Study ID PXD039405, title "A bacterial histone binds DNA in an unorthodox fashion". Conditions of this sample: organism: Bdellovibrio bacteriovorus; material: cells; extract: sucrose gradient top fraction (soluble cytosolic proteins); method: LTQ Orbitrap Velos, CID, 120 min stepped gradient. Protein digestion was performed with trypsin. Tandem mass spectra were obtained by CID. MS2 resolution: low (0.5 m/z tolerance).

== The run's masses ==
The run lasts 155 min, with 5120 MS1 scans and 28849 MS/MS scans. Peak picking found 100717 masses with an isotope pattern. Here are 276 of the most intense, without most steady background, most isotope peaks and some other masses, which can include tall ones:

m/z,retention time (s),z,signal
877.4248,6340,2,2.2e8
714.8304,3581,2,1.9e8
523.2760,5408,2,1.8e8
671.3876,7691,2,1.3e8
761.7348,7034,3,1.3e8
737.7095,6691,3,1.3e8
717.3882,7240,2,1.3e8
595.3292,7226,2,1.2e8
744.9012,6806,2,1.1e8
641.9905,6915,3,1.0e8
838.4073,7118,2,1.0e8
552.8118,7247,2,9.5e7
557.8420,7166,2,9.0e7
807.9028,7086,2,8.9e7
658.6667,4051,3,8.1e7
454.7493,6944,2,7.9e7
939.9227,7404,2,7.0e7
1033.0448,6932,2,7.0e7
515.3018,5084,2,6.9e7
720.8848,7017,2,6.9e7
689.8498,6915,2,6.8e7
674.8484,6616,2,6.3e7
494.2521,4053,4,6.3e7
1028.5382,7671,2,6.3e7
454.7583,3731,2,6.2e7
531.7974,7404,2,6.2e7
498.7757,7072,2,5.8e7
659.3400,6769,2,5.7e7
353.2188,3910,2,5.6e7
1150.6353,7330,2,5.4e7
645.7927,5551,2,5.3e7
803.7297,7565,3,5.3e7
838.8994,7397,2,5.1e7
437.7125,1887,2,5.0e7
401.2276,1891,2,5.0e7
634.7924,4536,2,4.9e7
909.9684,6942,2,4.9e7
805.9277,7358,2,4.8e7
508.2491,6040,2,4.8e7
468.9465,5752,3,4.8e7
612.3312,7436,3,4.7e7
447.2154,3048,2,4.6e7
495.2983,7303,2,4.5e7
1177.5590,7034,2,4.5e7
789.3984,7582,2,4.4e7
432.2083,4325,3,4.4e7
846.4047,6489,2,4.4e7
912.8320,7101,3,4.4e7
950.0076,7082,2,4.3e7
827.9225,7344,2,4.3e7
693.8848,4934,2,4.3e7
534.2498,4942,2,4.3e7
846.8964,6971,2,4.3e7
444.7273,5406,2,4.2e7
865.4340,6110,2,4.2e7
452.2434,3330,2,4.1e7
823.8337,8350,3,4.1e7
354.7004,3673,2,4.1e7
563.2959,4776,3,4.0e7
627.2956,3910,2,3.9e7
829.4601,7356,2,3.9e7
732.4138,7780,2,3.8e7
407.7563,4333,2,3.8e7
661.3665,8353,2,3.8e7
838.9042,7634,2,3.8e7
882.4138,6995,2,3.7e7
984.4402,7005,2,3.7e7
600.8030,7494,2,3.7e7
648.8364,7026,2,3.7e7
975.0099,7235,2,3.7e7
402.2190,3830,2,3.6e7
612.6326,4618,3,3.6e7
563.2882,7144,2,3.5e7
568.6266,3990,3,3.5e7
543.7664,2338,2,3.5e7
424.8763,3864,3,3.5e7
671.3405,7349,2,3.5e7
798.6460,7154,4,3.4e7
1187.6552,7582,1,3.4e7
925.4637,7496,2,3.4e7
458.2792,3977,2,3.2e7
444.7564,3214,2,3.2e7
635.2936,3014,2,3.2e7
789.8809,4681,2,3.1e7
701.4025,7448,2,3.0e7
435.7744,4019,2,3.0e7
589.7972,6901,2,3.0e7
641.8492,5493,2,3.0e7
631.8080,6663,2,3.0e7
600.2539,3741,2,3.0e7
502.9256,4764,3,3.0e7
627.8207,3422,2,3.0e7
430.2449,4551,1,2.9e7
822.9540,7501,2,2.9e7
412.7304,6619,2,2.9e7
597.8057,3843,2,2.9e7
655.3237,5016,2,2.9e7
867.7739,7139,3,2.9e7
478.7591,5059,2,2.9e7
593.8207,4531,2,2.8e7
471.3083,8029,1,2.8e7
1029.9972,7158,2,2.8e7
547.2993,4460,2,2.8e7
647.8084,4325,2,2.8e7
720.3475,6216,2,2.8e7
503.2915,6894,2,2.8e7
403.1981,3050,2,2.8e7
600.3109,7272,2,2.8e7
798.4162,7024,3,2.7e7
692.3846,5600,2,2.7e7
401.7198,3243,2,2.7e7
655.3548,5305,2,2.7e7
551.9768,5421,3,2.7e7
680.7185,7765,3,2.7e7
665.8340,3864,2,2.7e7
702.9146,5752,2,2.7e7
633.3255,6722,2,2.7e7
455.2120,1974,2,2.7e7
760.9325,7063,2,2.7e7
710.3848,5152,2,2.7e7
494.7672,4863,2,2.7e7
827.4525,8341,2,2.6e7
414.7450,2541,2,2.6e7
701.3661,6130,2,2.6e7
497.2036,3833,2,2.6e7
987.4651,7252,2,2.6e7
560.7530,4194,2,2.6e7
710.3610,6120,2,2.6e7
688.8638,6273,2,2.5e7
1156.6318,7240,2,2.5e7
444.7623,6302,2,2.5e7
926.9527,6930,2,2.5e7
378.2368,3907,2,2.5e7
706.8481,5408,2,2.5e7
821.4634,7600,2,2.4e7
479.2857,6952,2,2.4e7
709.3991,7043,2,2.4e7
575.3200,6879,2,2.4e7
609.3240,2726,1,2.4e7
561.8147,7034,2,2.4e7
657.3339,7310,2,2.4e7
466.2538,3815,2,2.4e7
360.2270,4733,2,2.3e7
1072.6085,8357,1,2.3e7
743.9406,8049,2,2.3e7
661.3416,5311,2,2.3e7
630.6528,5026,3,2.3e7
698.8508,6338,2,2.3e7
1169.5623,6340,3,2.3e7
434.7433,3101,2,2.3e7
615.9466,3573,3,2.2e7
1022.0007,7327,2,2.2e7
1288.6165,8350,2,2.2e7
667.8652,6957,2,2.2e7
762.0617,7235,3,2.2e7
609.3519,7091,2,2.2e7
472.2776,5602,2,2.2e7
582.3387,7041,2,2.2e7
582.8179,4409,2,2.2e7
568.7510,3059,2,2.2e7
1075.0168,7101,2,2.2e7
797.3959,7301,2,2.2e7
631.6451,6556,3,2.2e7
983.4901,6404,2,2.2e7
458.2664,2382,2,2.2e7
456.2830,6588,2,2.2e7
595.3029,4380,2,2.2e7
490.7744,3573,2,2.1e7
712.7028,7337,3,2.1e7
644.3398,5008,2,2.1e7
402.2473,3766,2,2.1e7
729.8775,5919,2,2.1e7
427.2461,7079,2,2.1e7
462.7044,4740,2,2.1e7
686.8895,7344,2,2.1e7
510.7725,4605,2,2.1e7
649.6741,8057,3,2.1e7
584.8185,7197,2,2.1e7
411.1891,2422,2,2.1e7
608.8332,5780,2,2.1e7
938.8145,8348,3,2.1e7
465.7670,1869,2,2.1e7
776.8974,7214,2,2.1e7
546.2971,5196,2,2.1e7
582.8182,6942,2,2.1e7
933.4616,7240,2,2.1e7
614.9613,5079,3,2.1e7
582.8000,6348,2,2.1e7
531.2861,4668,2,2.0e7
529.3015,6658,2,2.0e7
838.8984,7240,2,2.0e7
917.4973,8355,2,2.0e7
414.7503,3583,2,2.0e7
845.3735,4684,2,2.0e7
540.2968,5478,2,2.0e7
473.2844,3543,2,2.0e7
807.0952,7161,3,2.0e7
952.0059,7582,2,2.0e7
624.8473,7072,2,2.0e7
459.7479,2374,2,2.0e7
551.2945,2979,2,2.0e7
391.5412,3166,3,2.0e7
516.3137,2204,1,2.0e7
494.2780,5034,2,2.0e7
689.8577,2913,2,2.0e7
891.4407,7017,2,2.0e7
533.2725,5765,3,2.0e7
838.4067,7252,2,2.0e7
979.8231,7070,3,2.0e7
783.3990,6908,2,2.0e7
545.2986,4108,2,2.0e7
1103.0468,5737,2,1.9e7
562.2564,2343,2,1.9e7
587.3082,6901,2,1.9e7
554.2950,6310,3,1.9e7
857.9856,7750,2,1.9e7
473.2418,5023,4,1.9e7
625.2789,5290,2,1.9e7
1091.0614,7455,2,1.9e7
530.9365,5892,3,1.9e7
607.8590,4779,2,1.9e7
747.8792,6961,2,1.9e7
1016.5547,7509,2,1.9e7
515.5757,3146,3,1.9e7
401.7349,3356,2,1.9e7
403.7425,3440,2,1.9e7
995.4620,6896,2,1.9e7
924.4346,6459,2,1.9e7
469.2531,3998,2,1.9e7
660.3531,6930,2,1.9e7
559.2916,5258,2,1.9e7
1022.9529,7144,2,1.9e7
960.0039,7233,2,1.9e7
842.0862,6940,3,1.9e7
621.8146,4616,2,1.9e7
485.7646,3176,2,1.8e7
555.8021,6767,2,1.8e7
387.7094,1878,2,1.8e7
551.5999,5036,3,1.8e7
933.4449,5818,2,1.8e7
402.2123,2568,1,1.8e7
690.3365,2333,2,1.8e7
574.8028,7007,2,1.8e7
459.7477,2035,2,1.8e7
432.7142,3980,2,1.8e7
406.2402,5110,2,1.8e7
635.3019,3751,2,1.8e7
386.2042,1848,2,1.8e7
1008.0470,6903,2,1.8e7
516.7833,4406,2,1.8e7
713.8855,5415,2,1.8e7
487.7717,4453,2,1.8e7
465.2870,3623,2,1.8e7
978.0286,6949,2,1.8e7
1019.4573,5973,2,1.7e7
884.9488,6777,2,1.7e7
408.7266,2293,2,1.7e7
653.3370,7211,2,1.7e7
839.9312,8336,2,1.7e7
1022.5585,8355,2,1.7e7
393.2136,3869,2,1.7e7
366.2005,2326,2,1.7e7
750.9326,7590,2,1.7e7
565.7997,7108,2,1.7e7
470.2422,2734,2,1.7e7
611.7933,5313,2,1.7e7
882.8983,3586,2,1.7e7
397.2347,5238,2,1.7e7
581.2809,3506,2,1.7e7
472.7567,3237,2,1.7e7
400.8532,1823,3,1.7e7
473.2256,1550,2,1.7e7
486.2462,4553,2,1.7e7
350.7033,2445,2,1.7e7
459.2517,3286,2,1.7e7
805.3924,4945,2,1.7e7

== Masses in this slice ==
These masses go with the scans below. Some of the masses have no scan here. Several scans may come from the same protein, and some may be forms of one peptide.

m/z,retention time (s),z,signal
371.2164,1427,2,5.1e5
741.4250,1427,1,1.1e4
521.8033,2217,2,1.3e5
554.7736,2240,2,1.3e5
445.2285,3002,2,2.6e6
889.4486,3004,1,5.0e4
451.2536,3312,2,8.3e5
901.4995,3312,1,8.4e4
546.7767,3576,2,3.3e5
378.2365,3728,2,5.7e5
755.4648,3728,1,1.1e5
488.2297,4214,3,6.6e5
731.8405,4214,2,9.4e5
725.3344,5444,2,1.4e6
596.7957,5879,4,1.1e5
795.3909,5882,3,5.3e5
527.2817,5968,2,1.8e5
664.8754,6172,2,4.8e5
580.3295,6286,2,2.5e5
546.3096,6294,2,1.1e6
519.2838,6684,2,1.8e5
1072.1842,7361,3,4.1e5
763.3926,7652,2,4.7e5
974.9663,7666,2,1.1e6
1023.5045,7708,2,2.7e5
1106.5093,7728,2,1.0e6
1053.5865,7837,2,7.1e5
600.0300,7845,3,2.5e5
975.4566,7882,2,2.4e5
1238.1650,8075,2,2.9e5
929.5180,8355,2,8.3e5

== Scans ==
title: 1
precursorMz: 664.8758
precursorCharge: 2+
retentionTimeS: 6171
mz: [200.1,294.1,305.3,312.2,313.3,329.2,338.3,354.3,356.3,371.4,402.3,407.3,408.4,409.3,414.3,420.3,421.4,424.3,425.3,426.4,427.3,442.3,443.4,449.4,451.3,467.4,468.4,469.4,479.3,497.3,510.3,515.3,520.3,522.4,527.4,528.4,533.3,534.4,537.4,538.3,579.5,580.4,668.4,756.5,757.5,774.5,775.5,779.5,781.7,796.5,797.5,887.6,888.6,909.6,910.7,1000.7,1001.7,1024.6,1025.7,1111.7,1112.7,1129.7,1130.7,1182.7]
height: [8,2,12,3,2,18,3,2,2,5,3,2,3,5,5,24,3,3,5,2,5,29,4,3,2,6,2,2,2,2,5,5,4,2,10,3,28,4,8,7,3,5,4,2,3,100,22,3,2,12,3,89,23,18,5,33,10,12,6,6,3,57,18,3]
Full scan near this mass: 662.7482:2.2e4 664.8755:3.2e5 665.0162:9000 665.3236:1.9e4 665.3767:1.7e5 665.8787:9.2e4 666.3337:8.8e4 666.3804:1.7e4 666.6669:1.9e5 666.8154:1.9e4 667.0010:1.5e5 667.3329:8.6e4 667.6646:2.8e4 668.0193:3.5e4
Annotated peaks: 305.3 -> y3, 420.3 -> y4, 533.3 -> y5, 774.5 -> y7, 887.6 -> y8, 1000.7 -> y9, 1129.7 -> y10, 200.1 -> b2, 329.2 -> b3, 442.3 -> b4, 668.4 -> b6, 796.5 -> b7, 909.6 -> b8, 1024.6 -> b9, 1182.7 -> b11, 402.3 -> y4-18, 515.3 -> y5-18, 756.5 -> y7-18, 757.5 -> y7-17, 312.2 -> b3-17, 424.3 -> b4-18, 425.3 -> b4-17, 537.4 -> b5-18, 779.5 -> b7-17, 414.3 -> a4, 527.4 -> a5, 421.4 -> y4 iso1, 443.4 -> b4 iso1, 534.4 -> y5 iso1, 775.5 -> y7 iso1, 797.5 -> b7 iso1, 888.6 -> y8 iso1, 910.7 -> b8 iso1, 1001.7 -> y9 iso1, 1025.7 -> b9 iso1, 1130.7 -> y10 iso1
Match: AQEIILQLDSAK
Reliability: 0.99
From: Branched-chain amino acid transport system substrate-binding protein (livJ, Q6MGQ1)

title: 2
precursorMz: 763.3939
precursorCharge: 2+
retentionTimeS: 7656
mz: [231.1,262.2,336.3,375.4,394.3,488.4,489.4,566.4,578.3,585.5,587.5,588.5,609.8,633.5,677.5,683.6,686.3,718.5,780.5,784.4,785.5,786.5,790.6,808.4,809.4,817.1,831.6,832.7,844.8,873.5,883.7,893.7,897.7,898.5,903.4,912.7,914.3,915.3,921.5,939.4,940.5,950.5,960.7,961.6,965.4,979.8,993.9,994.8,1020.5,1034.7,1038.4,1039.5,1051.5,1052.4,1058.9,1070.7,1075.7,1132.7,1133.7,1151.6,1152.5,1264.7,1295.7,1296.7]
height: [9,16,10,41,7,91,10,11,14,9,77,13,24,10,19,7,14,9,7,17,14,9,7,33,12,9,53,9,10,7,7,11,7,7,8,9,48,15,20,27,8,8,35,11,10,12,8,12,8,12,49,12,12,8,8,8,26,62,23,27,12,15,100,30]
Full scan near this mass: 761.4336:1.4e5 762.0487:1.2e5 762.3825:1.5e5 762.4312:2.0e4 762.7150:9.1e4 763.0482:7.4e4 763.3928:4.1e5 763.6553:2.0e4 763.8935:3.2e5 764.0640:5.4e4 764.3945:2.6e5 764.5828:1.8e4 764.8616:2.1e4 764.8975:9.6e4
Annotated peaks: 262.2 -> y2, 375.4 -> y3, 488.4 -> y4, 587.5 -> y5, 718.5 -> y6, 831.6 -> y7, 960.7 -> y8, 1075.7 -> y9, 1132.7 -> y10, 1295.7 -> y11, 231.1 -> b2, 394.3 -> b3, 566.4 -> b5, 808.4 -> b7, 939.4 -> b8, 1038.4 -> b9, 1151.6 -> b10, 1264.7 -> b11, 790.6 -> b7-18, 921.5 -> b8-18, 1020.5 -> b9-18, 780.5 -> a7, 489.4 -> y4 iso1, 588.5 -> y5 iso1, 809.4 -> b7 iso1, 832.7 -> y7 iso1, 940.5 -> b8 iso1, 961.6 -> y8 iso1, 1039.5 -> b9 iso1, 1152.5 -> b10 iso1, 1296.7 -> y11 iso1
Match: MVYGDELMVIISR
Reliability: 0.99
From: Pmm protein (pmm, Q6MRQ8)

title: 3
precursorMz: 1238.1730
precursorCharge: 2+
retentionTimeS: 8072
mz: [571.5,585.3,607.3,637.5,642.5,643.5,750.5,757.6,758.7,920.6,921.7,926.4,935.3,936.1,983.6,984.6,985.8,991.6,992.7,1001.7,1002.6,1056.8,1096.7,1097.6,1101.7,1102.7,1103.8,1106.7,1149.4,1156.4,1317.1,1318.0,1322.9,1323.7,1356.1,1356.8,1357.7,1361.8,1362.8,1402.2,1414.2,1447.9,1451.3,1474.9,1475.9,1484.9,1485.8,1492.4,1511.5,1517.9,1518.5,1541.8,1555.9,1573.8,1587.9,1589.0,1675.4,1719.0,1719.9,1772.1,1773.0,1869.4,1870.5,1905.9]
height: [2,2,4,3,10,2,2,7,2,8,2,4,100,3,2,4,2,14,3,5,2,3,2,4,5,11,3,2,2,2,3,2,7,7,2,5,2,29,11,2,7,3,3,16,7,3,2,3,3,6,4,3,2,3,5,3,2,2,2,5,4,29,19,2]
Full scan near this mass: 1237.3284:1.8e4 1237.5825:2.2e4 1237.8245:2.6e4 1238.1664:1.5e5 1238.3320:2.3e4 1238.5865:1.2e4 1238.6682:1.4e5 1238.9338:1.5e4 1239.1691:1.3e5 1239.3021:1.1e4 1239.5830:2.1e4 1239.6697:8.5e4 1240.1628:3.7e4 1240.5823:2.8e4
Annotated peaks: 571.5 -> y5, 642.5 -> y6, 757.6 -> y7, 920.6 -> y8, 991.6 -> y9, 1361.8 -> y12, 1474.9 -> y13, 1587.9 -> y14, 1772.1 -> y16, 935.3 -> y17(2+), 1056.8 -> y19(2+), 607.3 -> b5, 1001.7 -> b9, 1356.8 -> b12, 1484.9 -> b13, 1555.9 -> b14, 1719.0 -> b15, 1101.7 -> y10-18, 1102.7 -> y10-17, 983.6 -> b9-18, 984.6 -> b9-17, 1096.7 -> b10-18, 1097.6 -> b10-17, 643.5 -> y6 iso1, 758.7 -> y7 iso1, 921.7 -> y8 iso1, 985.8 -> b9-17 iso1, 992.7 -> y9 iso1, 1002.6 -> b9 iso1, 1103.8 -> y10-17 iso1, 1357.7 -> b12 iso1, 1362.8 -> y12 iso1, 1475.9 -> y13 iso1, 1485.8 -> b13 iso1, 1589.0 -> y14 iso1, 1719.9 -> b15 iso1, 1773.0 -> y16 iso1
Match: SLYNEPPSLIEIQAYDAGLILR
Reliability: 0.90
From: Branched-chain amino acid transport system substrate-binding protein (livJ, Q6MGQ1)

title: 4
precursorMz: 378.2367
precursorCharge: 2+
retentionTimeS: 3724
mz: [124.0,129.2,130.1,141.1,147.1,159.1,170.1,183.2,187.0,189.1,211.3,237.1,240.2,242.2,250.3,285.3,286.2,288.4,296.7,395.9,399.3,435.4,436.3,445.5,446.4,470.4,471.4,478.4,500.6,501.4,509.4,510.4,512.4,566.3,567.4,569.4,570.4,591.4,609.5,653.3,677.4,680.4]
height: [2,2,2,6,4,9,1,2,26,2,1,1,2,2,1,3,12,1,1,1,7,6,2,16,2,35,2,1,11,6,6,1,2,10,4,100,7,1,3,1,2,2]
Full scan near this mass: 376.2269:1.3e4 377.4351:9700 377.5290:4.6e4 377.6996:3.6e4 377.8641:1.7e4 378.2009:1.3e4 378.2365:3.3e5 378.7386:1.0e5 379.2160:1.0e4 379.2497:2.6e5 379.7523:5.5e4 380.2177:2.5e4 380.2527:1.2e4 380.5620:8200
Annotated peaks: 147.1 -> y1, 470.4 -> y4, 569.4 -> y5, 285.3 -> y5(2+), 187.0 -> b2, 286.2 -> b3, 399.3 -> b4, 609.5 -> b6, 680.4 -> y6-18, 159.1 -> a2, 471.4 -> y4 iso1, 570.4 -> y5 iso1
Match: GEVIPLK
Reliability: 0.90
From: Branched-chain amino acid transport system substrate-binding protein (livJ, Q6MGQ1)

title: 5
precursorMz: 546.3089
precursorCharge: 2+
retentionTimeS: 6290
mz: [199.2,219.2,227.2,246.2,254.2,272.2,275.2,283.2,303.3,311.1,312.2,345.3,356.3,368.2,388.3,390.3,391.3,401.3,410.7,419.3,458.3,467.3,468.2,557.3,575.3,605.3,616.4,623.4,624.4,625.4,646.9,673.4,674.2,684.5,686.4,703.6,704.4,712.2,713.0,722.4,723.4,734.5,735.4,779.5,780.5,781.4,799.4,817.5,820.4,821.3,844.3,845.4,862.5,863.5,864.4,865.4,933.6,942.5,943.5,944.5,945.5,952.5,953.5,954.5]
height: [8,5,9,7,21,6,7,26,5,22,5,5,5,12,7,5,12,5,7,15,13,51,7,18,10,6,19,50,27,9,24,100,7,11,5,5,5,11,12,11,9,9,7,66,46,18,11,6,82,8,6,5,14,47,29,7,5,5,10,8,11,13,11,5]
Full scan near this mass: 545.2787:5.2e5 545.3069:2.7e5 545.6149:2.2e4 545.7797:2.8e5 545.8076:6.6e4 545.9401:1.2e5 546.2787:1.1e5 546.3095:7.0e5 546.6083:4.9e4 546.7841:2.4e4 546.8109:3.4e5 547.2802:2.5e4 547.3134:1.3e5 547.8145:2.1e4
Annotated peaks: 275.2 -> y2, 388.3 -> y3, 616.4 -> y5, 673.4 -> y6, 820.4 -> y7, 933.6 -> y8, 467.3 -> y8(2+), 272.2 -> b3, 419.3 -> b4, 575.3 -> b6, 704.4 -> b7, 817.5 -> b8, 945.5 -> b9, 254.2 -> b3-18, 401.3 -> b4-18, 557.3 -> b6-18, 686.4 -> b7-18, 799.4 -> b8-18, 391.3 -> a4, 458.3 -> b5-18 or y8-18(2+), 821.3 -> y7 iso1
Match: GTIFGVEIQK
Reliability: 0.99
From: Pmm protein (pmm, Q6MRQ8)

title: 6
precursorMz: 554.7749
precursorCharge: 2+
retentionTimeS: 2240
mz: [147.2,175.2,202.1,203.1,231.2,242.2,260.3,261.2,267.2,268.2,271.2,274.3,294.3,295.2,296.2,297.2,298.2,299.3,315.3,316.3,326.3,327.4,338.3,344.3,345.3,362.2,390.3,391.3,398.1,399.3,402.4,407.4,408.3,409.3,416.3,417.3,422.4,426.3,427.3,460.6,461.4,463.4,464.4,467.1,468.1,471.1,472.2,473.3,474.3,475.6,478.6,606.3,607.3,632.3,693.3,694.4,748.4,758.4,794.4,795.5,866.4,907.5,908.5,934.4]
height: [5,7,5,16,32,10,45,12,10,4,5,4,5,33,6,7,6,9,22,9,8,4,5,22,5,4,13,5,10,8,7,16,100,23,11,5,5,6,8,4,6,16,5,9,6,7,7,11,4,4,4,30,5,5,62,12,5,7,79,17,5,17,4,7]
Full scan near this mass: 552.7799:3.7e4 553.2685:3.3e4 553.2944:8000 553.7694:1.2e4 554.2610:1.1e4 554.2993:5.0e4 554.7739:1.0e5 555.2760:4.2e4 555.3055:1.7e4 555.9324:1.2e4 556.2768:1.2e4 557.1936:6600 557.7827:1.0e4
Annotated peaks: 175.2 -> y1, 274.3 -> y2, 402.4 -> y3, 606.3 -> y5, 693.3 -> y6, 794.4 -> y7, 907.5 -> y8, 202.1 -> b2, 315.3 -> b3, 416.3 -> b4, 934.4 -> b9, 297.2 -> b3-18, 398.1 -> b4-18 or y7(2+), 607.3 -> y5 iso1, 694.4 -> y6 iso1, 795.5 -> y7 iso1, 908.5 -> y8 iso1
Match: NSLTSGM[+15.9949]QVR
Reliability: 0.99
From: Branched-chain amino acid transport system substrate-binding protein (livJ, Q6MGQ1)

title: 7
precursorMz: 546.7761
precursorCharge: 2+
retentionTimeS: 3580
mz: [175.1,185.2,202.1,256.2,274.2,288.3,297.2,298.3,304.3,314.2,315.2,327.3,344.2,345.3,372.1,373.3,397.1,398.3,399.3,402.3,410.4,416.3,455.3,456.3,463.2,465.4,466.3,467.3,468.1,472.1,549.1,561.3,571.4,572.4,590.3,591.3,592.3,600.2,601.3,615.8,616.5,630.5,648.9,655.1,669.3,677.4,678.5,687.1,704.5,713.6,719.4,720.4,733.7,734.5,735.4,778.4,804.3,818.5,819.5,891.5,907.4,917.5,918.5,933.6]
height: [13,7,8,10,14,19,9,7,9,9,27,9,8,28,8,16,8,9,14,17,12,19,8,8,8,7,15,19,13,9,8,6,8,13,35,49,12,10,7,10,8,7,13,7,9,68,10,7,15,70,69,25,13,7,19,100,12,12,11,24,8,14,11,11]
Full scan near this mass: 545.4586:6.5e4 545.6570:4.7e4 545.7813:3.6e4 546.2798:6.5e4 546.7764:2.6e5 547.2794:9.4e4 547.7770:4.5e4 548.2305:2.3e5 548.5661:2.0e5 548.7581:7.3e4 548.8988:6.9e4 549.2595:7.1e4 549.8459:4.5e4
Compared with scan 6, the neutral mass is about 16.00 Da lighter. The peaks in common include that scan's b2, b3, b4, y1, y2 and y3. Moved by the same mass: that scan's y5 to 590.3, y6 to 677.4, y7 to 778.4, y8 to 891.5.
Annotated peaks: 175.1 -> y1, 274.2 -> y2, 402.3 -> y3, 590.3 -> y5, 677.4 -> y6, 778.4 -> y7, 891.5 -> y8, 202.1 -> b2, 315.2 -> b3, 416.3 -> b4, 256.2 -> y2-18, 185.2 -> b2-17, 297.2 -> b3-18, 398.3 -> b4-18, 399.3 -> b4-17, 678.5 -> y6 iso1
Match: NSLTSGMQVR
Reliability: 0.99
From: Branched-chain amino acid transport system substrate-binding protein (livJ, Q6MGQ1)

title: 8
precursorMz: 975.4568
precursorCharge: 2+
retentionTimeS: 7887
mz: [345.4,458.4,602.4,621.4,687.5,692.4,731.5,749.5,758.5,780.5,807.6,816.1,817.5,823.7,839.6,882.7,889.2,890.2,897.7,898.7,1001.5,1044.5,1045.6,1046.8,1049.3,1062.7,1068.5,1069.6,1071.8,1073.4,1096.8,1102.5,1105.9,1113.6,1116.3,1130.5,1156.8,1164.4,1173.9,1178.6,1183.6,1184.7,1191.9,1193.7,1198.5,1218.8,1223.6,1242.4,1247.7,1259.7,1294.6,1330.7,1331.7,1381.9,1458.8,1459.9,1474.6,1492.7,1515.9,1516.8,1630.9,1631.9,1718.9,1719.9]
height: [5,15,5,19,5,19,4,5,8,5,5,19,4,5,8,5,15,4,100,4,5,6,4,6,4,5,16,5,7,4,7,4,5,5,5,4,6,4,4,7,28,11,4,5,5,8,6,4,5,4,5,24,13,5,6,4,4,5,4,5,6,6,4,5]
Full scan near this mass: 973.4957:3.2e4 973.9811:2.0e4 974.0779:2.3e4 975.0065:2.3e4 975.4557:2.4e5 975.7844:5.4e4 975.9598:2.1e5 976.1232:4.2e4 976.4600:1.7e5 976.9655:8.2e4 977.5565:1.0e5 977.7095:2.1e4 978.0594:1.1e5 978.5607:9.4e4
Annotated peaks: 345.4 -> y3, 458.4 -> y4, 621.4 -> y5, 692.4 -> y6, 839.6 -> y7, 1068.5 -> y9, 1183.6 -> y10, 1330.7 -> y11, 1458.8 -> y12, 1515.9 -> y13, 758.5 -> y13(2+), 1630.9 -> y14, 816.1 -> y14(2+), 897.7 -> y15(2+), 1492.7 -> b13, 1718.9 -> b15, 602.4 -> b6-18, 1474.6 -> b13-18, 1069.6 -> y9 iso1, 1184.7 -> y10 iso1, 1331.7 -> y11 iso1, 1459.9 -> y12 iso1, 1516.8 -> y13 iso1, 1631.9 -> y14 iso1, 1719.9 -> b15 iso1
Match: GVYN[+0.9840]GQFDDNFAYLLGR
Reliability: 0.85
Close rivals: GVYNGQ[+0.9840]FDDNFAYLLGR, 0.10
Localization is not certain.
From: Pmm protein (pmm, Q6MRQ8)

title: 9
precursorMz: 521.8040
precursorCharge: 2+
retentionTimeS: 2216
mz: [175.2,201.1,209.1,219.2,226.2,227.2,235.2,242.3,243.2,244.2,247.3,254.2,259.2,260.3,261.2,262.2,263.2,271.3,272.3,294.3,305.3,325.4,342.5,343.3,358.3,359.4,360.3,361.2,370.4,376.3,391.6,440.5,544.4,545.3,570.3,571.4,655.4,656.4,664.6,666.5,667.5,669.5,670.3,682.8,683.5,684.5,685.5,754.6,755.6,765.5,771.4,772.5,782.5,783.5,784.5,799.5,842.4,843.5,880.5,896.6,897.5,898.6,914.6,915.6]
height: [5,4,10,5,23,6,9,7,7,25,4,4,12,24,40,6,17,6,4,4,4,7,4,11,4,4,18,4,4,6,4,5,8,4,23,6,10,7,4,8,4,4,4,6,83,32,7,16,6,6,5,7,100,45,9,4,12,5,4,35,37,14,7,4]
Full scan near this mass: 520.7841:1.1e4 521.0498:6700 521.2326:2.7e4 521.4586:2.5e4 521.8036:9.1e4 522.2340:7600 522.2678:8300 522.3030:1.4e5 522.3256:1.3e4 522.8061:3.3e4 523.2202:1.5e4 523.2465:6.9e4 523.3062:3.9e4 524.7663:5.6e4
Annotated peaks: 261.2 -> y2, 360.3 -> y3, 544.4 -> y5, 772.5 -> y7, 271.3 -> b2, 370.4 -> b3, 570.3 -> b5, 683.5 -> b6, 782.5 -> b7, 896.6 -> b8, 244.2 -> y2-17, 343.3 -> y3-17, 254.2 -> b2-17, 666.5 -> b6-17, 765.5 -> b7-17, 655.4 -> y6-18 or a6, 361.2 -> y3 iso1, 545.3 -> y5 iso1, 571.4 -> b5 iso1, 667.5 -> b6-17 iso1, 684.5 -> b6 iso1, 783.5 -> b7 iso1
Match: NRVEAIVNK
Reliability: 0.90
From: Pmm protein (pmm, Q6MRQ8)

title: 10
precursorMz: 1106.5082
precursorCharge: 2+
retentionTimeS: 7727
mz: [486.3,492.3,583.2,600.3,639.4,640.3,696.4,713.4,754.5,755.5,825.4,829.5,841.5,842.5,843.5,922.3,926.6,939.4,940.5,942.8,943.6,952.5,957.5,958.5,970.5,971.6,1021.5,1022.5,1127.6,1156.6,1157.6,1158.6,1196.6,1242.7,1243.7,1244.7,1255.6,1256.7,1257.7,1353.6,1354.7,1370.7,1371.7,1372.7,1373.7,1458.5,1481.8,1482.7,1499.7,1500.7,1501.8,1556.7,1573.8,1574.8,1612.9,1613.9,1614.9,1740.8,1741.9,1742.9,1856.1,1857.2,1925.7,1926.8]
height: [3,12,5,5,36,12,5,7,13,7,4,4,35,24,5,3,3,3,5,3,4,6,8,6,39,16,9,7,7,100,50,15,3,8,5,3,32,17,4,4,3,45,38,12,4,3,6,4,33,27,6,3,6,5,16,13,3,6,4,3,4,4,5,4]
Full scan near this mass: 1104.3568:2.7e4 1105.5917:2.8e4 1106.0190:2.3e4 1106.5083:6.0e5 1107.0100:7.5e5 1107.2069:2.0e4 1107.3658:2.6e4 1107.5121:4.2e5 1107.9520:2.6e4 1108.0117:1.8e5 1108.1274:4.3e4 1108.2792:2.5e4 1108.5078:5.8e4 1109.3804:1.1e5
Annotated peaks: 492.3 -> y4, 639.4 -> y5, 754.5 -> y6, 841.5 -> y7, 970.5 -> y8, 1156.6 -> y10, 1255.6 -> y11, 1370.7 -> y12, 1499.7 -> y13, 1612.9 -> y14, 1740.8 -> y15, 600.3 -> b5, 713.4 -> b6, 842.5 -> b7, 957.5 -> b8, 1127.6 -> b10, 1242.7 -> b11, 1573.8 -> b14, 952.5 -> y8-18, 1481.8 -> y13-18, 583.2 -> b5-17, 696.4 -> b6-17, 825.4 -> b7-17, 939.4 -> b8-18, 940.5 -> b8-17, 1556.7 -> b14-17, 640.3 -> y5 iso1, 755.5 -> y6 iso1, 843.5 -> b7 iso1, 958.5 -> b8 iso1, 971.6 -> y8 iso1, 1157.6 -> y10 iso1, 1243.7 -> b11 iso1, 1256.7 -> y11 iso1, 1500.7 -> y13 iso1, 1574.8 -> b14 iso1, 1613.9 -> y14 iso1, 1741.9 -> y15 iso1
Match: LNEDQLEDVADESDFGFLR
Reliability: 0.99
From: Branched-chain amino acid transport system substrate-binding protein (livJ, Q6MGQ1)

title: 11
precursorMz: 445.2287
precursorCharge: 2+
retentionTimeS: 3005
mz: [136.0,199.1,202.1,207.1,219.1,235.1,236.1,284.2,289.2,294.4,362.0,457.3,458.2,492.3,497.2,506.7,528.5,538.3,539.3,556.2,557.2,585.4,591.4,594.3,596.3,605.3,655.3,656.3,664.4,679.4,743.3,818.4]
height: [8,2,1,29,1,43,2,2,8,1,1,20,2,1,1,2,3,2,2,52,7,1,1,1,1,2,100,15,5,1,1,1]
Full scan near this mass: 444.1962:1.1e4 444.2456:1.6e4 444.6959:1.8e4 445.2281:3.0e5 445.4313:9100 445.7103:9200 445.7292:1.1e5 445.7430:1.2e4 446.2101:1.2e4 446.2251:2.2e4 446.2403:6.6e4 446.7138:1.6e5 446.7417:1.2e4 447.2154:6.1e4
Annotated peaks: 457.3 -> y3, 556.2 -> y4, 655.3 -> y5, 235.1 -> b2, 596.3 -> b5, 743.3 -> b6, 538.3 -> y4-18, 207.1 -> a2, 136.0 -> immonium Y, 458.2 -> y3 iso1, 557.2 -> y4 iso1, 656.3 -> y5 iso1
Match: AYVVYM[+15.9949]K
Reliability: 0.99
From: Pmm protein (pmm, Q6MRQ8)

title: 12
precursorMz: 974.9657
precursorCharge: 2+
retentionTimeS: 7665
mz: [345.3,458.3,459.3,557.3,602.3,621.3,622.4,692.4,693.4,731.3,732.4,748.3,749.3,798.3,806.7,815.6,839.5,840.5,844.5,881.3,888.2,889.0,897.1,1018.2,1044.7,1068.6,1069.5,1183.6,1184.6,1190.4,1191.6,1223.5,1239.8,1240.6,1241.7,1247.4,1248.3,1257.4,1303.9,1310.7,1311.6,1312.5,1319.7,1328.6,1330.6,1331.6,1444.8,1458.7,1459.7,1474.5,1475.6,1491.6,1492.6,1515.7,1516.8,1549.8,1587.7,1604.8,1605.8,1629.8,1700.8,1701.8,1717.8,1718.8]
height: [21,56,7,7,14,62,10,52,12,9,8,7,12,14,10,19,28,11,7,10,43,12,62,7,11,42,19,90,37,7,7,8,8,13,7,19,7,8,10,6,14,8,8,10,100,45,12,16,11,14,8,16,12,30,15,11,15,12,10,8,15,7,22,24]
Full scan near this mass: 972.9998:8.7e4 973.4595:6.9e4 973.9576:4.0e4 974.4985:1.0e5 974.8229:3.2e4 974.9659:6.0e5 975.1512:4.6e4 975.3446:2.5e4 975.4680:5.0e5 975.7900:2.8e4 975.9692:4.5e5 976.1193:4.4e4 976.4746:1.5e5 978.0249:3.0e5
Against scan 8, this peptide measures about 0.98 Da lighter. Shared peaks include scan 8's y5, y6, y7, y9, y10, y11, y12 and y13.
Annotated peaks: 345.3 -> y3, 458.3 -> y4, 621.3 -> y5, 692.4 -> y6, 839.5 -> y7, 1068.6 -> y9, 1183.6 -> y10, 1330.6 -> y11, 1458.7 -> y12, 1515.7 -> y13, 1629.8 -> y14, 815.6 -> y14(2+), 897.1 -> y15(2+), 881.3 -> b8, 1257.4 -> b11, 1328.6 -> b12, 1491.6 -> b13, 1604.8 -> b14, 1717.8 -> b15, 602.3 -> b6-17, 748.3 -> b7-18, 749.3 -> b7-17, 1310.7 -> b12-18, 1311.6 -> b12-17, 1474.5 -> b13-17, 1587.7 -> b14-17, 1700.8 -> b15-17, 459.3 -> y4 iso1, 622.4 -> y5 iso1, 693.4 -> y6 iso1, 840.5 -> y7 iso1, 1069.5 -> y9 iso1, 1184.6 -> y10 iso1, 1312.5 -> b12-17 iso1, 1331.6 -> y11 iso1, 1459.7 -> y12 iso1, 1475.6 -> b13-17 iso1, 1492.6 -> b13 iso1, 1516.8 -> y13 iso1, 1605.8 -> b14 iso1, 1701.8 -> b15-17 iso1, 1718.8 -> b15 iso1
Match: GVYNGQFDDNFAYLLGR
Reliability: 0.99
From: Pmm protein (pmm, Q6MRQ8)

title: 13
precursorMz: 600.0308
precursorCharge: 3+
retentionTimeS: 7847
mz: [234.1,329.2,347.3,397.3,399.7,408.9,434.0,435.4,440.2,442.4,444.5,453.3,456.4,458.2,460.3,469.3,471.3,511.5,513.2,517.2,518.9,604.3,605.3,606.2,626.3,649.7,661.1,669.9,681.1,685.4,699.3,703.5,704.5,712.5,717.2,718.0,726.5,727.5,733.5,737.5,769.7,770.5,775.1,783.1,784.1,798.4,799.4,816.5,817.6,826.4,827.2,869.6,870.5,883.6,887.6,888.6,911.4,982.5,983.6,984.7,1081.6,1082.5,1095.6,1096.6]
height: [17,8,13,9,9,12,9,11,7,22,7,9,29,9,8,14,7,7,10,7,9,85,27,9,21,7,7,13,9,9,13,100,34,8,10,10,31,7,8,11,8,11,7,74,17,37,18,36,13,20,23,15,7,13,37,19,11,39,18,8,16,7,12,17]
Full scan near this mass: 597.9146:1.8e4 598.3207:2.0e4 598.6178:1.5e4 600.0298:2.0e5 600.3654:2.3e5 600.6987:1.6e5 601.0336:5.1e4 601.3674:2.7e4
Annotated peaks: 234.1 -> y2, 347.3 -> y3, 460.3 -> y4, 604.3 -> y6, 703.5 -> y7, 816.5 -> y8, 408.9 -> y8(2+), 887.6 -> y9, 444.5 -> y9(2+), 699.3 -> b6, 798.4 -> b7, 911.4 -> b8, 456.4 -> b8(2+), 982.5 -> b9, 1095.6 -> b10, 626.3 -> b12(2+), 669.9 -> b13(2+), 726.5 -> b14(2+), 783.1 -> b15(2+), 826.4 -> b16(2+), 329.2 -> y3-18, 685.4 -> y7-18, 453.3 -> b4-17, 399.7 -> b7(2+) or y8-18(2+), 605.3 -> y6 iso1, 704.5 -> y7 iso1, 799.4 -> b7 iso1, 817.6 -> y8 iso1, 888.6 -> y9 iso1, 983.6 -> b9 iso1
Match: LVKEDNVIAIVGSLLSK
Reliability: 0.99
From: Branched-chain amino acid transport system substrate-binding protein (livJ, Q6MGQ1)

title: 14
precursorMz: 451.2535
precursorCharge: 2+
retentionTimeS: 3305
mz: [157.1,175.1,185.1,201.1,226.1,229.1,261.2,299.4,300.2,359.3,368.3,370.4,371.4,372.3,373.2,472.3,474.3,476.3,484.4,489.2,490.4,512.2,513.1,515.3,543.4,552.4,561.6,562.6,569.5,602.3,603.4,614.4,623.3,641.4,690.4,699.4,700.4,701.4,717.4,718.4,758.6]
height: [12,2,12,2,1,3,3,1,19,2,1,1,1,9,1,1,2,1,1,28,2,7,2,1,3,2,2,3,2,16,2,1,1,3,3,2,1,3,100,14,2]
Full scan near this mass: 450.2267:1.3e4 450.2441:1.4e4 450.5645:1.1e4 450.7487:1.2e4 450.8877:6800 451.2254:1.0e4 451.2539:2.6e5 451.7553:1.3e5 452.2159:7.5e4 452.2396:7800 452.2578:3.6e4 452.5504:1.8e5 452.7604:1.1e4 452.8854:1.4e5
Annotated peaks: 261.2 -> y2, 489.2 -> y4, 602.3 -> y5, 717.4 -> y6, 185.1 -> b2, 300.2 -> b3, 512.2 -> b5, 641.4 -> b6, 372.3 -> y3-18, 157.1 -> a2, 490.4 -> y4 iso1, 513.1 -> b5 iso1, 603.4 -> y5 iso1, 718.4 -> y6 iso1
Match: AIDIVENK
Reliability: 0.99
From: Branched-chain amino acid transport system substrate-binding protein (livJ, Q6MGQ1)

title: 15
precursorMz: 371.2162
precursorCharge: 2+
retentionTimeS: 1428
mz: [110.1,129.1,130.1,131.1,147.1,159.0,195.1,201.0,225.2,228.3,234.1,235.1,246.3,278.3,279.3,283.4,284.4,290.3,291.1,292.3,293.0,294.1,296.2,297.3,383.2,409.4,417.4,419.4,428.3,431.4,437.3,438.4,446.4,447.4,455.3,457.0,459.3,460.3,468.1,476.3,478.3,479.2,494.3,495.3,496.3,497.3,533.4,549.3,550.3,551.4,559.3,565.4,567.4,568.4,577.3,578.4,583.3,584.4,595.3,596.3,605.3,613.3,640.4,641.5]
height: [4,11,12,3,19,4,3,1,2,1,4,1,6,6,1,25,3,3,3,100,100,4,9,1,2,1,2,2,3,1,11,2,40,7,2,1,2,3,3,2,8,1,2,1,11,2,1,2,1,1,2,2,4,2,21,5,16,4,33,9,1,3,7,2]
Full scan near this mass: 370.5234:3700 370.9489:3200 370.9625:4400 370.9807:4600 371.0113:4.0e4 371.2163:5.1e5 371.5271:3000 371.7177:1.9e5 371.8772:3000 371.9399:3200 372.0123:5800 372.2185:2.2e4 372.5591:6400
Annotated peaks: 147.1 -> y1, 246.3 -> y2, 446.4 -> y4, 583.3 -> y5, 292.3 -> y5(2+), 640.4 -> y6, 159.0 -> b2, 296.2 -> b3, 383.2 -> b4, 496.3 -> b5, 595.3 -> b6, 129.1 -> y1-18, 130.1 -> y1-17, 428.3 -> y4-18, 565.4 -> y5-18, 283.4 -> y5-18(2+), 278.3 -> b3-18, 478.3 -> b5-18, 577.3 -> b6-18, 567.4 -> a6, 110.1 -> immonium H, 447.4 -> y4 iso1, 479.2 -> b5-18 iso1, 497.3 -> b5 iso1, 578.4 -> b6-18 iso1, 584.4 -> y5 iso1, 596.3 -> b6 iso1, 641.5 -> y6 iso1
Match: TGHSLVK
Reliability: 0.99
From: Pmm protein (pmm, Q6MRQ8)

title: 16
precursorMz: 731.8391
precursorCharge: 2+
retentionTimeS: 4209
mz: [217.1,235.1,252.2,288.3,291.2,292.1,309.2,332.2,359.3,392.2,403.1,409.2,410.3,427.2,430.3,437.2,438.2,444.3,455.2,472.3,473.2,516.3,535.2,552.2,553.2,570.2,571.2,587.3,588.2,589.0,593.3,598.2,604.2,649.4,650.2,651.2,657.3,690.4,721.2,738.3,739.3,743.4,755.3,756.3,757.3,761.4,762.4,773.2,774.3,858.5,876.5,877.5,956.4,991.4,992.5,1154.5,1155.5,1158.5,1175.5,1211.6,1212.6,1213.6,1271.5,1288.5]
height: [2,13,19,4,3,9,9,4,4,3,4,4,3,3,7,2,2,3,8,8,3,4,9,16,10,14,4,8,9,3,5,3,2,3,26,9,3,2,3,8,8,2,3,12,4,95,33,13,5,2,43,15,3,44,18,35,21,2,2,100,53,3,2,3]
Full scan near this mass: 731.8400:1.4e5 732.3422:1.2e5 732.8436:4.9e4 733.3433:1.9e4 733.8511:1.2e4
Annotated peaks: 288.3 -> y2, 359.3 -> y3, 430.3 -> y4, 593.3 -> y5, 690.4 -> y6, 761.4 -> y7, 876.5 -> y8, 991.4 -> y9, 1154.5 -> y10, 1211.6 -> y11, 252.2 -> b2, 309.2 -> b3, 472.3 -> b4, 587.3 -> b5, 773.2 -> b7, 1175.5 -> b11, 588.2 -> b11(2+), 1288.5 -> b12, 743.4 -> y7-18, 858.5 -> y8-18, 235.1 -> b2-17, 291.2 -> b3-18, 292.1 -> b3-17, 455.2 -> b4-17, 570.2 -> b5-17, 755.3 -> b7-18, 756.3 -> b7-17, 1158.5 -> b11-17, 1271.5 -> b12-17, 444.3 -> a4, 473.2 -> b4 iso1, 571.2 -> b5-17 iso1, 757.3 -> b7-17 iso1, 762.4 -> y7 iso1, 774.3 -> b7 iso1, 877.5 -> y8 iso1, 992.5 -> y9 iso1, 1155.5 -> y10 iso1, 1212.6 -> y11 iso1
Match: NHGYDDAPYAALR
Reliability: 0.99
From: Pmm protein (pmm, Q6MRQ8)

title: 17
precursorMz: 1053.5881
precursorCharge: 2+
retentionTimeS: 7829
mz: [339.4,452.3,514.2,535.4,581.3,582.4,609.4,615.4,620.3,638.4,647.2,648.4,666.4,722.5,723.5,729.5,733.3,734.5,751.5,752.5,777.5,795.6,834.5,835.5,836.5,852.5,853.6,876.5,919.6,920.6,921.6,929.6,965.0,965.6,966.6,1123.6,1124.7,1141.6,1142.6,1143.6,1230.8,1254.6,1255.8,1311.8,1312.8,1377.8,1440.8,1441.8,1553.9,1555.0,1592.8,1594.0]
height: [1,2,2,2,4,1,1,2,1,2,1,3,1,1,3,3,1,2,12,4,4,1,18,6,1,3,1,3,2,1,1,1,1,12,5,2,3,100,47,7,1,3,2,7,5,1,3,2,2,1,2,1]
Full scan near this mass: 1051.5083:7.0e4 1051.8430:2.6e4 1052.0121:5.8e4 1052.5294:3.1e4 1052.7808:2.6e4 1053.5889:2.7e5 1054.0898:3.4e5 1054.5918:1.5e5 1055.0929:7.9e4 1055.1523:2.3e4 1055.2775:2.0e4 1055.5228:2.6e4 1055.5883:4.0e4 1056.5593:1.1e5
Annotated peaks: 615.4 -> y5, 729.5 -> y6, 876.5 -> y7, 1141.6 -> y10, 1254.6 -> y11, 1311.8 -> y12, 1440.8 -> y13, 852.5 -> b8, 965.6 -> b9, 1230.8 -> b12, 1124.7 -> y10-17, 648.4 -> b6-18, 834.5 -> b8-18, 638.4 -> a6, 853.6 -> b8 iso1, 966.6 -> b9 iso1, 1142.6 -> y10 iso1, 1255.8 -> y11 iso1, 1312.8 -> y12 iso1, 1441.8 -> y13 iso1
Match: TIPQLLEGLPPAFNTPEIR
Reliability: 0.99
From: Pmm protein (pmm, Q6MRQ8)

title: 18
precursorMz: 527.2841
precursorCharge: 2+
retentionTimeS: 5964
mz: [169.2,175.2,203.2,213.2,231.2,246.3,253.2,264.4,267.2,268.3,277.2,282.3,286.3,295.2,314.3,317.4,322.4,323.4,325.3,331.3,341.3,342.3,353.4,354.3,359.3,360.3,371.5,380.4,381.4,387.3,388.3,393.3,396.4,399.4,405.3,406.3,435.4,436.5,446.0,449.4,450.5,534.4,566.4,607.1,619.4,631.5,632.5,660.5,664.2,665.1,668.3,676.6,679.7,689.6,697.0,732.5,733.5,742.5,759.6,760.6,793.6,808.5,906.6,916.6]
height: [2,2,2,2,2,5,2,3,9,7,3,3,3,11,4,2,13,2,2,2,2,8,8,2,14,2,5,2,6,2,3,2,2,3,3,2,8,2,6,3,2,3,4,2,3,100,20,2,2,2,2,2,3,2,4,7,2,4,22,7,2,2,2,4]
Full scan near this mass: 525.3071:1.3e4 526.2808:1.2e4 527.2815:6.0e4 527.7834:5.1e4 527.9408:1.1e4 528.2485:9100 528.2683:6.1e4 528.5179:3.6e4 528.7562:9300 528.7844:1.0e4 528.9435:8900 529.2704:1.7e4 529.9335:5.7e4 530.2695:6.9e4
Annotated peaks: 322.4 -> y2, 435.4 -> y3, 534.4 -> y4, 631.5 -> y5, 759.6 -> y6, 295.2 -> b2, 619.4 -> b5, 732.5 -> b6, 742.5 -> y6-17, 277.2 -> b2-18, 405.3 -> b3-18, 267.2 -> a2, 436.5 -> y3 iso1, 632.5 -> y5 iso1, 733.5 -> b6 iso1, 760.6 -> y6 iso1
Match: M[+15.9949]FQPVIFR
Reliability: 0.99
From: Pmm protein (pmm, Q6MRQ8)

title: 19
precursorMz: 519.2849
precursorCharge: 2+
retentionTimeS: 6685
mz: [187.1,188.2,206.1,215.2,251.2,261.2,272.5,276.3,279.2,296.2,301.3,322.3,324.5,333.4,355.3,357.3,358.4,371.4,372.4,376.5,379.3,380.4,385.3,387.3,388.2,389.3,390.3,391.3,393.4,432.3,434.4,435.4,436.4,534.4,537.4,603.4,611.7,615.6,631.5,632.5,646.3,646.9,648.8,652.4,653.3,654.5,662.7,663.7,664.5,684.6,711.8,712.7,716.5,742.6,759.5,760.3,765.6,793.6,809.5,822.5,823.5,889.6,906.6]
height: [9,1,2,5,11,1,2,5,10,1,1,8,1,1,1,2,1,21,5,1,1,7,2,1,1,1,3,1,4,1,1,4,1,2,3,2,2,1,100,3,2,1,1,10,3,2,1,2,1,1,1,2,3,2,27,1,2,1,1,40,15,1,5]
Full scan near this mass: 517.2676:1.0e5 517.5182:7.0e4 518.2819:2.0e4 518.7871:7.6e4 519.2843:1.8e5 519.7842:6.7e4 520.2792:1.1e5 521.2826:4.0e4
Compared with scan 18, the neutral mass is about 16.00 Da lighter. Recurring here: scan 18's y2, y3, y4, y5 and y6. Shifted by that mass: that scan's b2 to 279.2, b6 to 716.5.
Annotated peaks: 322.3 -> y2, 435.4 -> y3, 534.4 -> y4, 631.5 -> y5, 759.5 -> y6, 380.4 -> y6(2+), 906.6 -> y7, 279.2 -> b2, 716.5 -> b6, 742.6 -> y6-17, 390.3 -> b3-17, 251.2 -> a2, 391.3 -> b3-17 iso1, 436.4 -> y3 iso1, 632.5 -> y5 iso1, 760.3 -> y6 iso1
Match: MFQPVIFR
Reliability: 0.99
From: Pmm protein (pmm, Q6MRQ8)

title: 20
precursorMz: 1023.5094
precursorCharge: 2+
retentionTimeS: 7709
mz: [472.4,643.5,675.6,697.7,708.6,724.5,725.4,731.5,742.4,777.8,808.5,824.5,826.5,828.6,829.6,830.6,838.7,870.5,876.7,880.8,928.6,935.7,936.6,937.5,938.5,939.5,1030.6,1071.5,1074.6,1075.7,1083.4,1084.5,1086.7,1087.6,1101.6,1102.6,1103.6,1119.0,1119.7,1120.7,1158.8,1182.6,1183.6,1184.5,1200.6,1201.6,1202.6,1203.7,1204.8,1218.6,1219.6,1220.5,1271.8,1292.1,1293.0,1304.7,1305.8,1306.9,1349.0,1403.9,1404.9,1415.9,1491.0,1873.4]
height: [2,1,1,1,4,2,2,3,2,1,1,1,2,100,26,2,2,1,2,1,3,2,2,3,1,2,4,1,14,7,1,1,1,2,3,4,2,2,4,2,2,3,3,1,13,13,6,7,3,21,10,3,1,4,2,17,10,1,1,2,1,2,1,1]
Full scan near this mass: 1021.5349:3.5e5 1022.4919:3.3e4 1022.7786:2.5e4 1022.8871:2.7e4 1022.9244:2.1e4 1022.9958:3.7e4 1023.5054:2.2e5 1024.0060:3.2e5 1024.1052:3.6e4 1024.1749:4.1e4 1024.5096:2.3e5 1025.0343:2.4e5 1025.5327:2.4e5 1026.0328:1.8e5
Annotated peaks: 472.4 -> y4, 731.5 -> y7, 828.6 -> y8, 1074.6 -> y10, 1203.7 -> y11, 1304.7 -> y12, 1403.9 -> y13, 1119.7 -> b9, 1218.6 -> b10, 724.5 -> b6-18, 1101.6 -> b9-18, 1102.6 -> b9-17, 1200.6 -> b10-18, 1201.6 -> b10-17, 829.6 -> y8 iso1, 1075.7 -> y10 iso1, 1103.6 -> b9-17 iso1, 1120.7 -> b9 iso1, 1202.6 -> b10-17 iso1, 1204.8 -> y11 iso1, 1219.6 -> b10 iso1, 1305.8 -> y12 iso1, 1404.9 -> y13 iso1
Match: MYFNSVTEFVPGSDLALR
Reliability: 0.99
From: Branched-chain amino acid transport system substrate-binding protein (livJ, Q6MGQ1)

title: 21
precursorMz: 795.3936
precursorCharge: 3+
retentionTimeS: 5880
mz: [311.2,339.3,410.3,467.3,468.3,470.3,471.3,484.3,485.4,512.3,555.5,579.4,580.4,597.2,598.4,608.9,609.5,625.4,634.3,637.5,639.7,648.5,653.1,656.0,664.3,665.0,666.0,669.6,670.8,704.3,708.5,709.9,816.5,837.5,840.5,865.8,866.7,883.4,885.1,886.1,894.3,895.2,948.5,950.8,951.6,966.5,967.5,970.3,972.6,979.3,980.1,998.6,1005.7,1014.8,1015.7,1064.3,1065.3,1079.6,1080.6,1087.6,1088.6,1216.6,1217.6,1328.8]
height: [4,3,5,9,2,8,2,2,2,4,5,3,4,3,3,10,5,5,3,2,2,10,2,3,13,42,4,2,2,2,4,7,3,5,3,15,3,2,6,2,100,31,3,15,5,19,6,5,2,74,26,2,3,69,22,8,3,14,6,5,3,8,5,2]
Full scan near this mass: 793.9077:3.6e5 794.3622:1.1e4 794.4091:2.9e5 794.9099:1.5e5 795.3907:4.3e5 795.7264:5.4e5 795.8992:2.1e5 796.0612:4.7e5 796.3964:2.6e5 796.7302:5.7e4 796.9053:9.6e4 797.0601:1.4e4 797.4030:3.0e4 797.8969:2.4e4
Annotated peaks: 470.3 -> y4, 840.5 -> y8, 648.5 -> y12(2+), 865.8 -> y16(2+), 894.3 -> y17(2+), 950.8 -> y18(2+), 979.3 -> y19(2+), 1014.8 -> y20(2+), 1064.3 -> y21(2+), 485.4 -> b6, 598.4 -> b7, 467.3 -> b6-18, 468.3 -> b6-18 iso1, 471.3 -> y4 iso1
Match: EGAVAGIGFDGDADRIGVVDHTGR
Reliability: 0.90
From: Pmm protein (pmm, Q6MRQ8)

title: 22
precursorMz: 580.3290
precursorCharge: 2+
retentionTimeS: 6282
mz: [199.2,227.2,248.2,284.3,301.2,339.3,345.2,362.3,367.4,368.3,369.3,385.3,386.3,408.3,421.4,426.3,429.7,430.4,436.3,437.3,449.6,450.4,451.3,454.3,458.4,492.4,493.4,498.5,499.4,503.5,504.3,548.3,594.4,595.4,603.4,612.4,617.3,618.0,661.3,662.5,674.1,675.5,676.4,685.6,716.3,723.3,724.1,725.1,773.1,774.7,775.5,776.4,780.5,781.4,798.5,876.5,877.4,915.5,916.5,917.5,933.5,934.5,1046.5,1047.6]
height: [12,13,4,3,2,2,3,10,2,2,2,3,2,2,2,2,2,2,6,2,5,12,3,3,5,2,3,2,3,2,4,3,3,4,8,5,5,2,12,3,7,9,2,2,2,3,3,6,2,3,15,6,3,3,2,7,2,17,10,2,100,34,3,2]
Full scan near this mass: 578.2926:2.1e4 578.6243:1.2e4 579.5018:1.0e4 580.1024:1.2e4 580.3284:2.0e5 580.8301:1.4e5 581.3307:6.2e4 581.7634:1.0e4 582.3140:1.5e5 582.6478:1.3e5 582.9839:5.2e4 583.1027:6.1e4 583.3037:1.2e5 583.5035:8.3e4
Annotated peaks: 248.2 -> y2, 362.3 -> y3, 548.3 -> y4, 661.3 -> y5, 775.5 -> y6, 876.5 -> y7, 933.5 -> y8, 1046.5 -> y9, 227.2 -> b2, 284.3 -> b3, 385.3 -> b4, 499.4 -> b5, 612.4 -> b6, 798.5 -> b7, 345.2 -> y3-17, 915.5 -> y8-18, 367.4 -> b4-18, 594.4 -> b6-18, 595.4 -> b6-17, 780.5 -> b7-18, 199.2 -> a2, 662.5 -> y5 iso1, 776.4 -> y6 iso1, 877.4 -> y7 iso1, 934.5 -> y8 iso1, 1047.6 -> y9 iso1
Match: LLGTNLWNTK
Reliability: 0.99
From: Branched-chain amino acid transport system substrate-binding protein (livJ, Q6MGQ1)

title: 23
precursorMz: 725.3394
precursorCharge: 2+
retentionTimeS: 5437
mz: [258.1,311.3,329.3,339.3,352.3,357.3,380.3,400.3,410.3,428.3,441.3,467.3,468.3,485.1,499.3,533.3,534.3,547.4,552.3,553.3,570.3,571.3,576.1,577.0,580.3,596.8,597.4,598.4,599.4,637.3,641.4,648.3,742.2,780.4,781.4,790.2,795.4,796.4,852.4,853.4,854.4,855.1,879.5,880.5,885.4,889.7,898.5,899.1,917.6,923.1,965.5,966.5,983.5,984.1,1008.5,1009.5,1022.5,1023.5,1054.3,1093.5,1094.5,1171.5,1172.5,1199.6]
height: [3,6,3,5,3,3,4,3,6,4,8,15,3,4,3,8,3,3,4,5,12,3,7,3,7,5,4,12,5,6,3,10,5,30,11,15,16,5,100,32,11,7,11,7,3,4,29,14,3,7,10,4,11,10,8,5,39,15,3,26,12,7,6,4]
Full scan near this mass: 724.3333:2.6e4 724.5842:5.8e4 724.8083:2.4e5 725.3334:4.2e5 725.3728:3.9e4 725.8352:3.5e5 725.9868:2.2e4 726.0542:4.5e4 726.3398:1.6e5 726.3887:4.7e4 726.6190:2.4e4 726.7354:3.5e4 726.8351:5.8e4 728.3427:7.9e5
Against scan 21, this peptide measures about 934.49 Da lighter. Recurring here: that scan's b6 and b7. Shifted by that mass, divided by the ion's charge: scan 21's y20(2+) to 547.4 (y11(2+) here), y21(2+) to 596.8 (y12(2+) here).
Annotated peaks: 533.3 -> y5, 648.3 -> y6, 795.4 -> y7, 852.4 -> y8, 965.5 -> y9, 1022.5 -> y10, 1093.5 -> y11, 547.4 -> y11(2+), 596.8 -> y12(2+), 258.1 -> b3, 357.3 -> b4, 428.3 -> b5, 485.1 -> b6, 598.4 -> b7, 917.6 -> b10, 339.3 -> b4-18, 410.3 -> b5-18, 467.3 -> b6-18, 580.3 -> b7-18, 637.3 -> b8-18, 329.3 -> a4, 400.3 -> a5, 468.3 -> b6-18 iso1, 534.3 -> y5 iso1, 599.4 -> b7 iso1, 796.4 -> y7 iso1, 853.4 -> y8 iso1, 966.5 -> y9 iso1, 1023.5 -> y10 iso1, 1094.5 -> y11 iso1
Match: EGAVAGIGFDGDADR
Reliability: 0.99
From: Pmm protein (pmm, Q6MRQ8)

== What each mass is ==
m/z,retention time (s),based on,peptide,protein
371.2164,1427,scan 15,TGHSLVK,pmm
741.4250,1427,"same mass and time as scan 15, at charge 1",TGHSLVK,pmm
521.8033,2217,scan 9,NRVEAIVNK,pmm
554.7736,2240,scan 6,NSLTSGM[+15.9949]QVR,livJ
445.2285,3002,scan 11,AYVVYM[+15.9949]K,pmm
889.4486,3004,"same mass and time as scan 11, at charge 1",AYVVYM[+15.9949]K,pmm
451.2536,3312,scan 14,AIDIVENK,livJ
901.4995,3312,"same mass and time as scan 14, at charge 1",AIDIVENK,livJ
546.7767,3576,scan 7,NSLTSGMQVR,livJ
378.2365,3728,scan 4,GEVIPLK,livJ
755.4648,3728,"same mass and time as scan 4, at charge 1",GEVIPLK,livJ
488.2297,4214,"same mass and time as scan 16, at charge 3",NHGYDDAPYAALR,pmm
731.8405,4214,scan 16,NHGYDDAPYAALR,pmm
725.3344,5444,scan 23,EGAVAGIGFDGDADR,pmm
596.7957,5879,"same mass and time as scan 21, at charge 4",EGAVAGIGFDGDADRIGVVDHTGR,pmm
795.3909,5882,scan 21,EGAVAGIGFDGDADRIGVVDHTGR,pmm
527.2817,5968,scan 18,M[+15.9949]FQPVIFR,pmm
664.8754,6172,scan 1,AQEIILQLDSAK,livJ
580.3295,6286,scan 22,LLGTNLWNTK,livJ
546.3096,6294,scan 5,GTIFGVEIQK,pmm
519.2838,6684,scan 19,MFQPVIFR,pmm
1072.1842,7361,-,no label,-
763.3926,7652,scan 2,MVYGDELMVIISR,pmm
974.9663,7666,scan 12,GVYNGQFDDNFAYLLGR,pmm
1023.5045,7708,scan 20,MYFNSVTEFVPGSDLALR,livJ
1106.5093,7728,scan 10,LNEDQLEDVADESDFGFLR,livJ
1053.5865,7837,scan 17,TIPQLLEGLPPAFNTPEIR,pmm
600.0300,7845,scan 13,LVKEDNVIAIVGSLLSK,livJ
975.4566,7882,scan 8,GVYN[+0.9840]GQFDDNFAYLLGR (site uncertain),pmm
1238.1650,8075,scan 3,SLYNEPPSLIEIQAYDAGLILR,livJ
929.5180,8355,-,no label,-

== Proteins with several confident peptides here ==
- Scans 1, 3, 4, 6, 7, 10, 13, 14, 20 and 22: 9 peptides of Branched-chain amino acid transport system substrate-binding protein (livJ, Q6MGQ1). These scans cover residues 97-123, 145-174, 236-252, 287-296, 432-441, 476-497 and 547-553 of its 556 residues.
- Scans 2, 5, 8, 9, 11, 12, 15, 16, 17, 18, 19, 21 and 23: 11 peptides of Pmm protein (pmm, Q6MRQ8). These scans cover residues 1-8, 14-37, 120-129, 229-265, 302-308, 332-344, 355-373 and 445-453 of its 455 residues.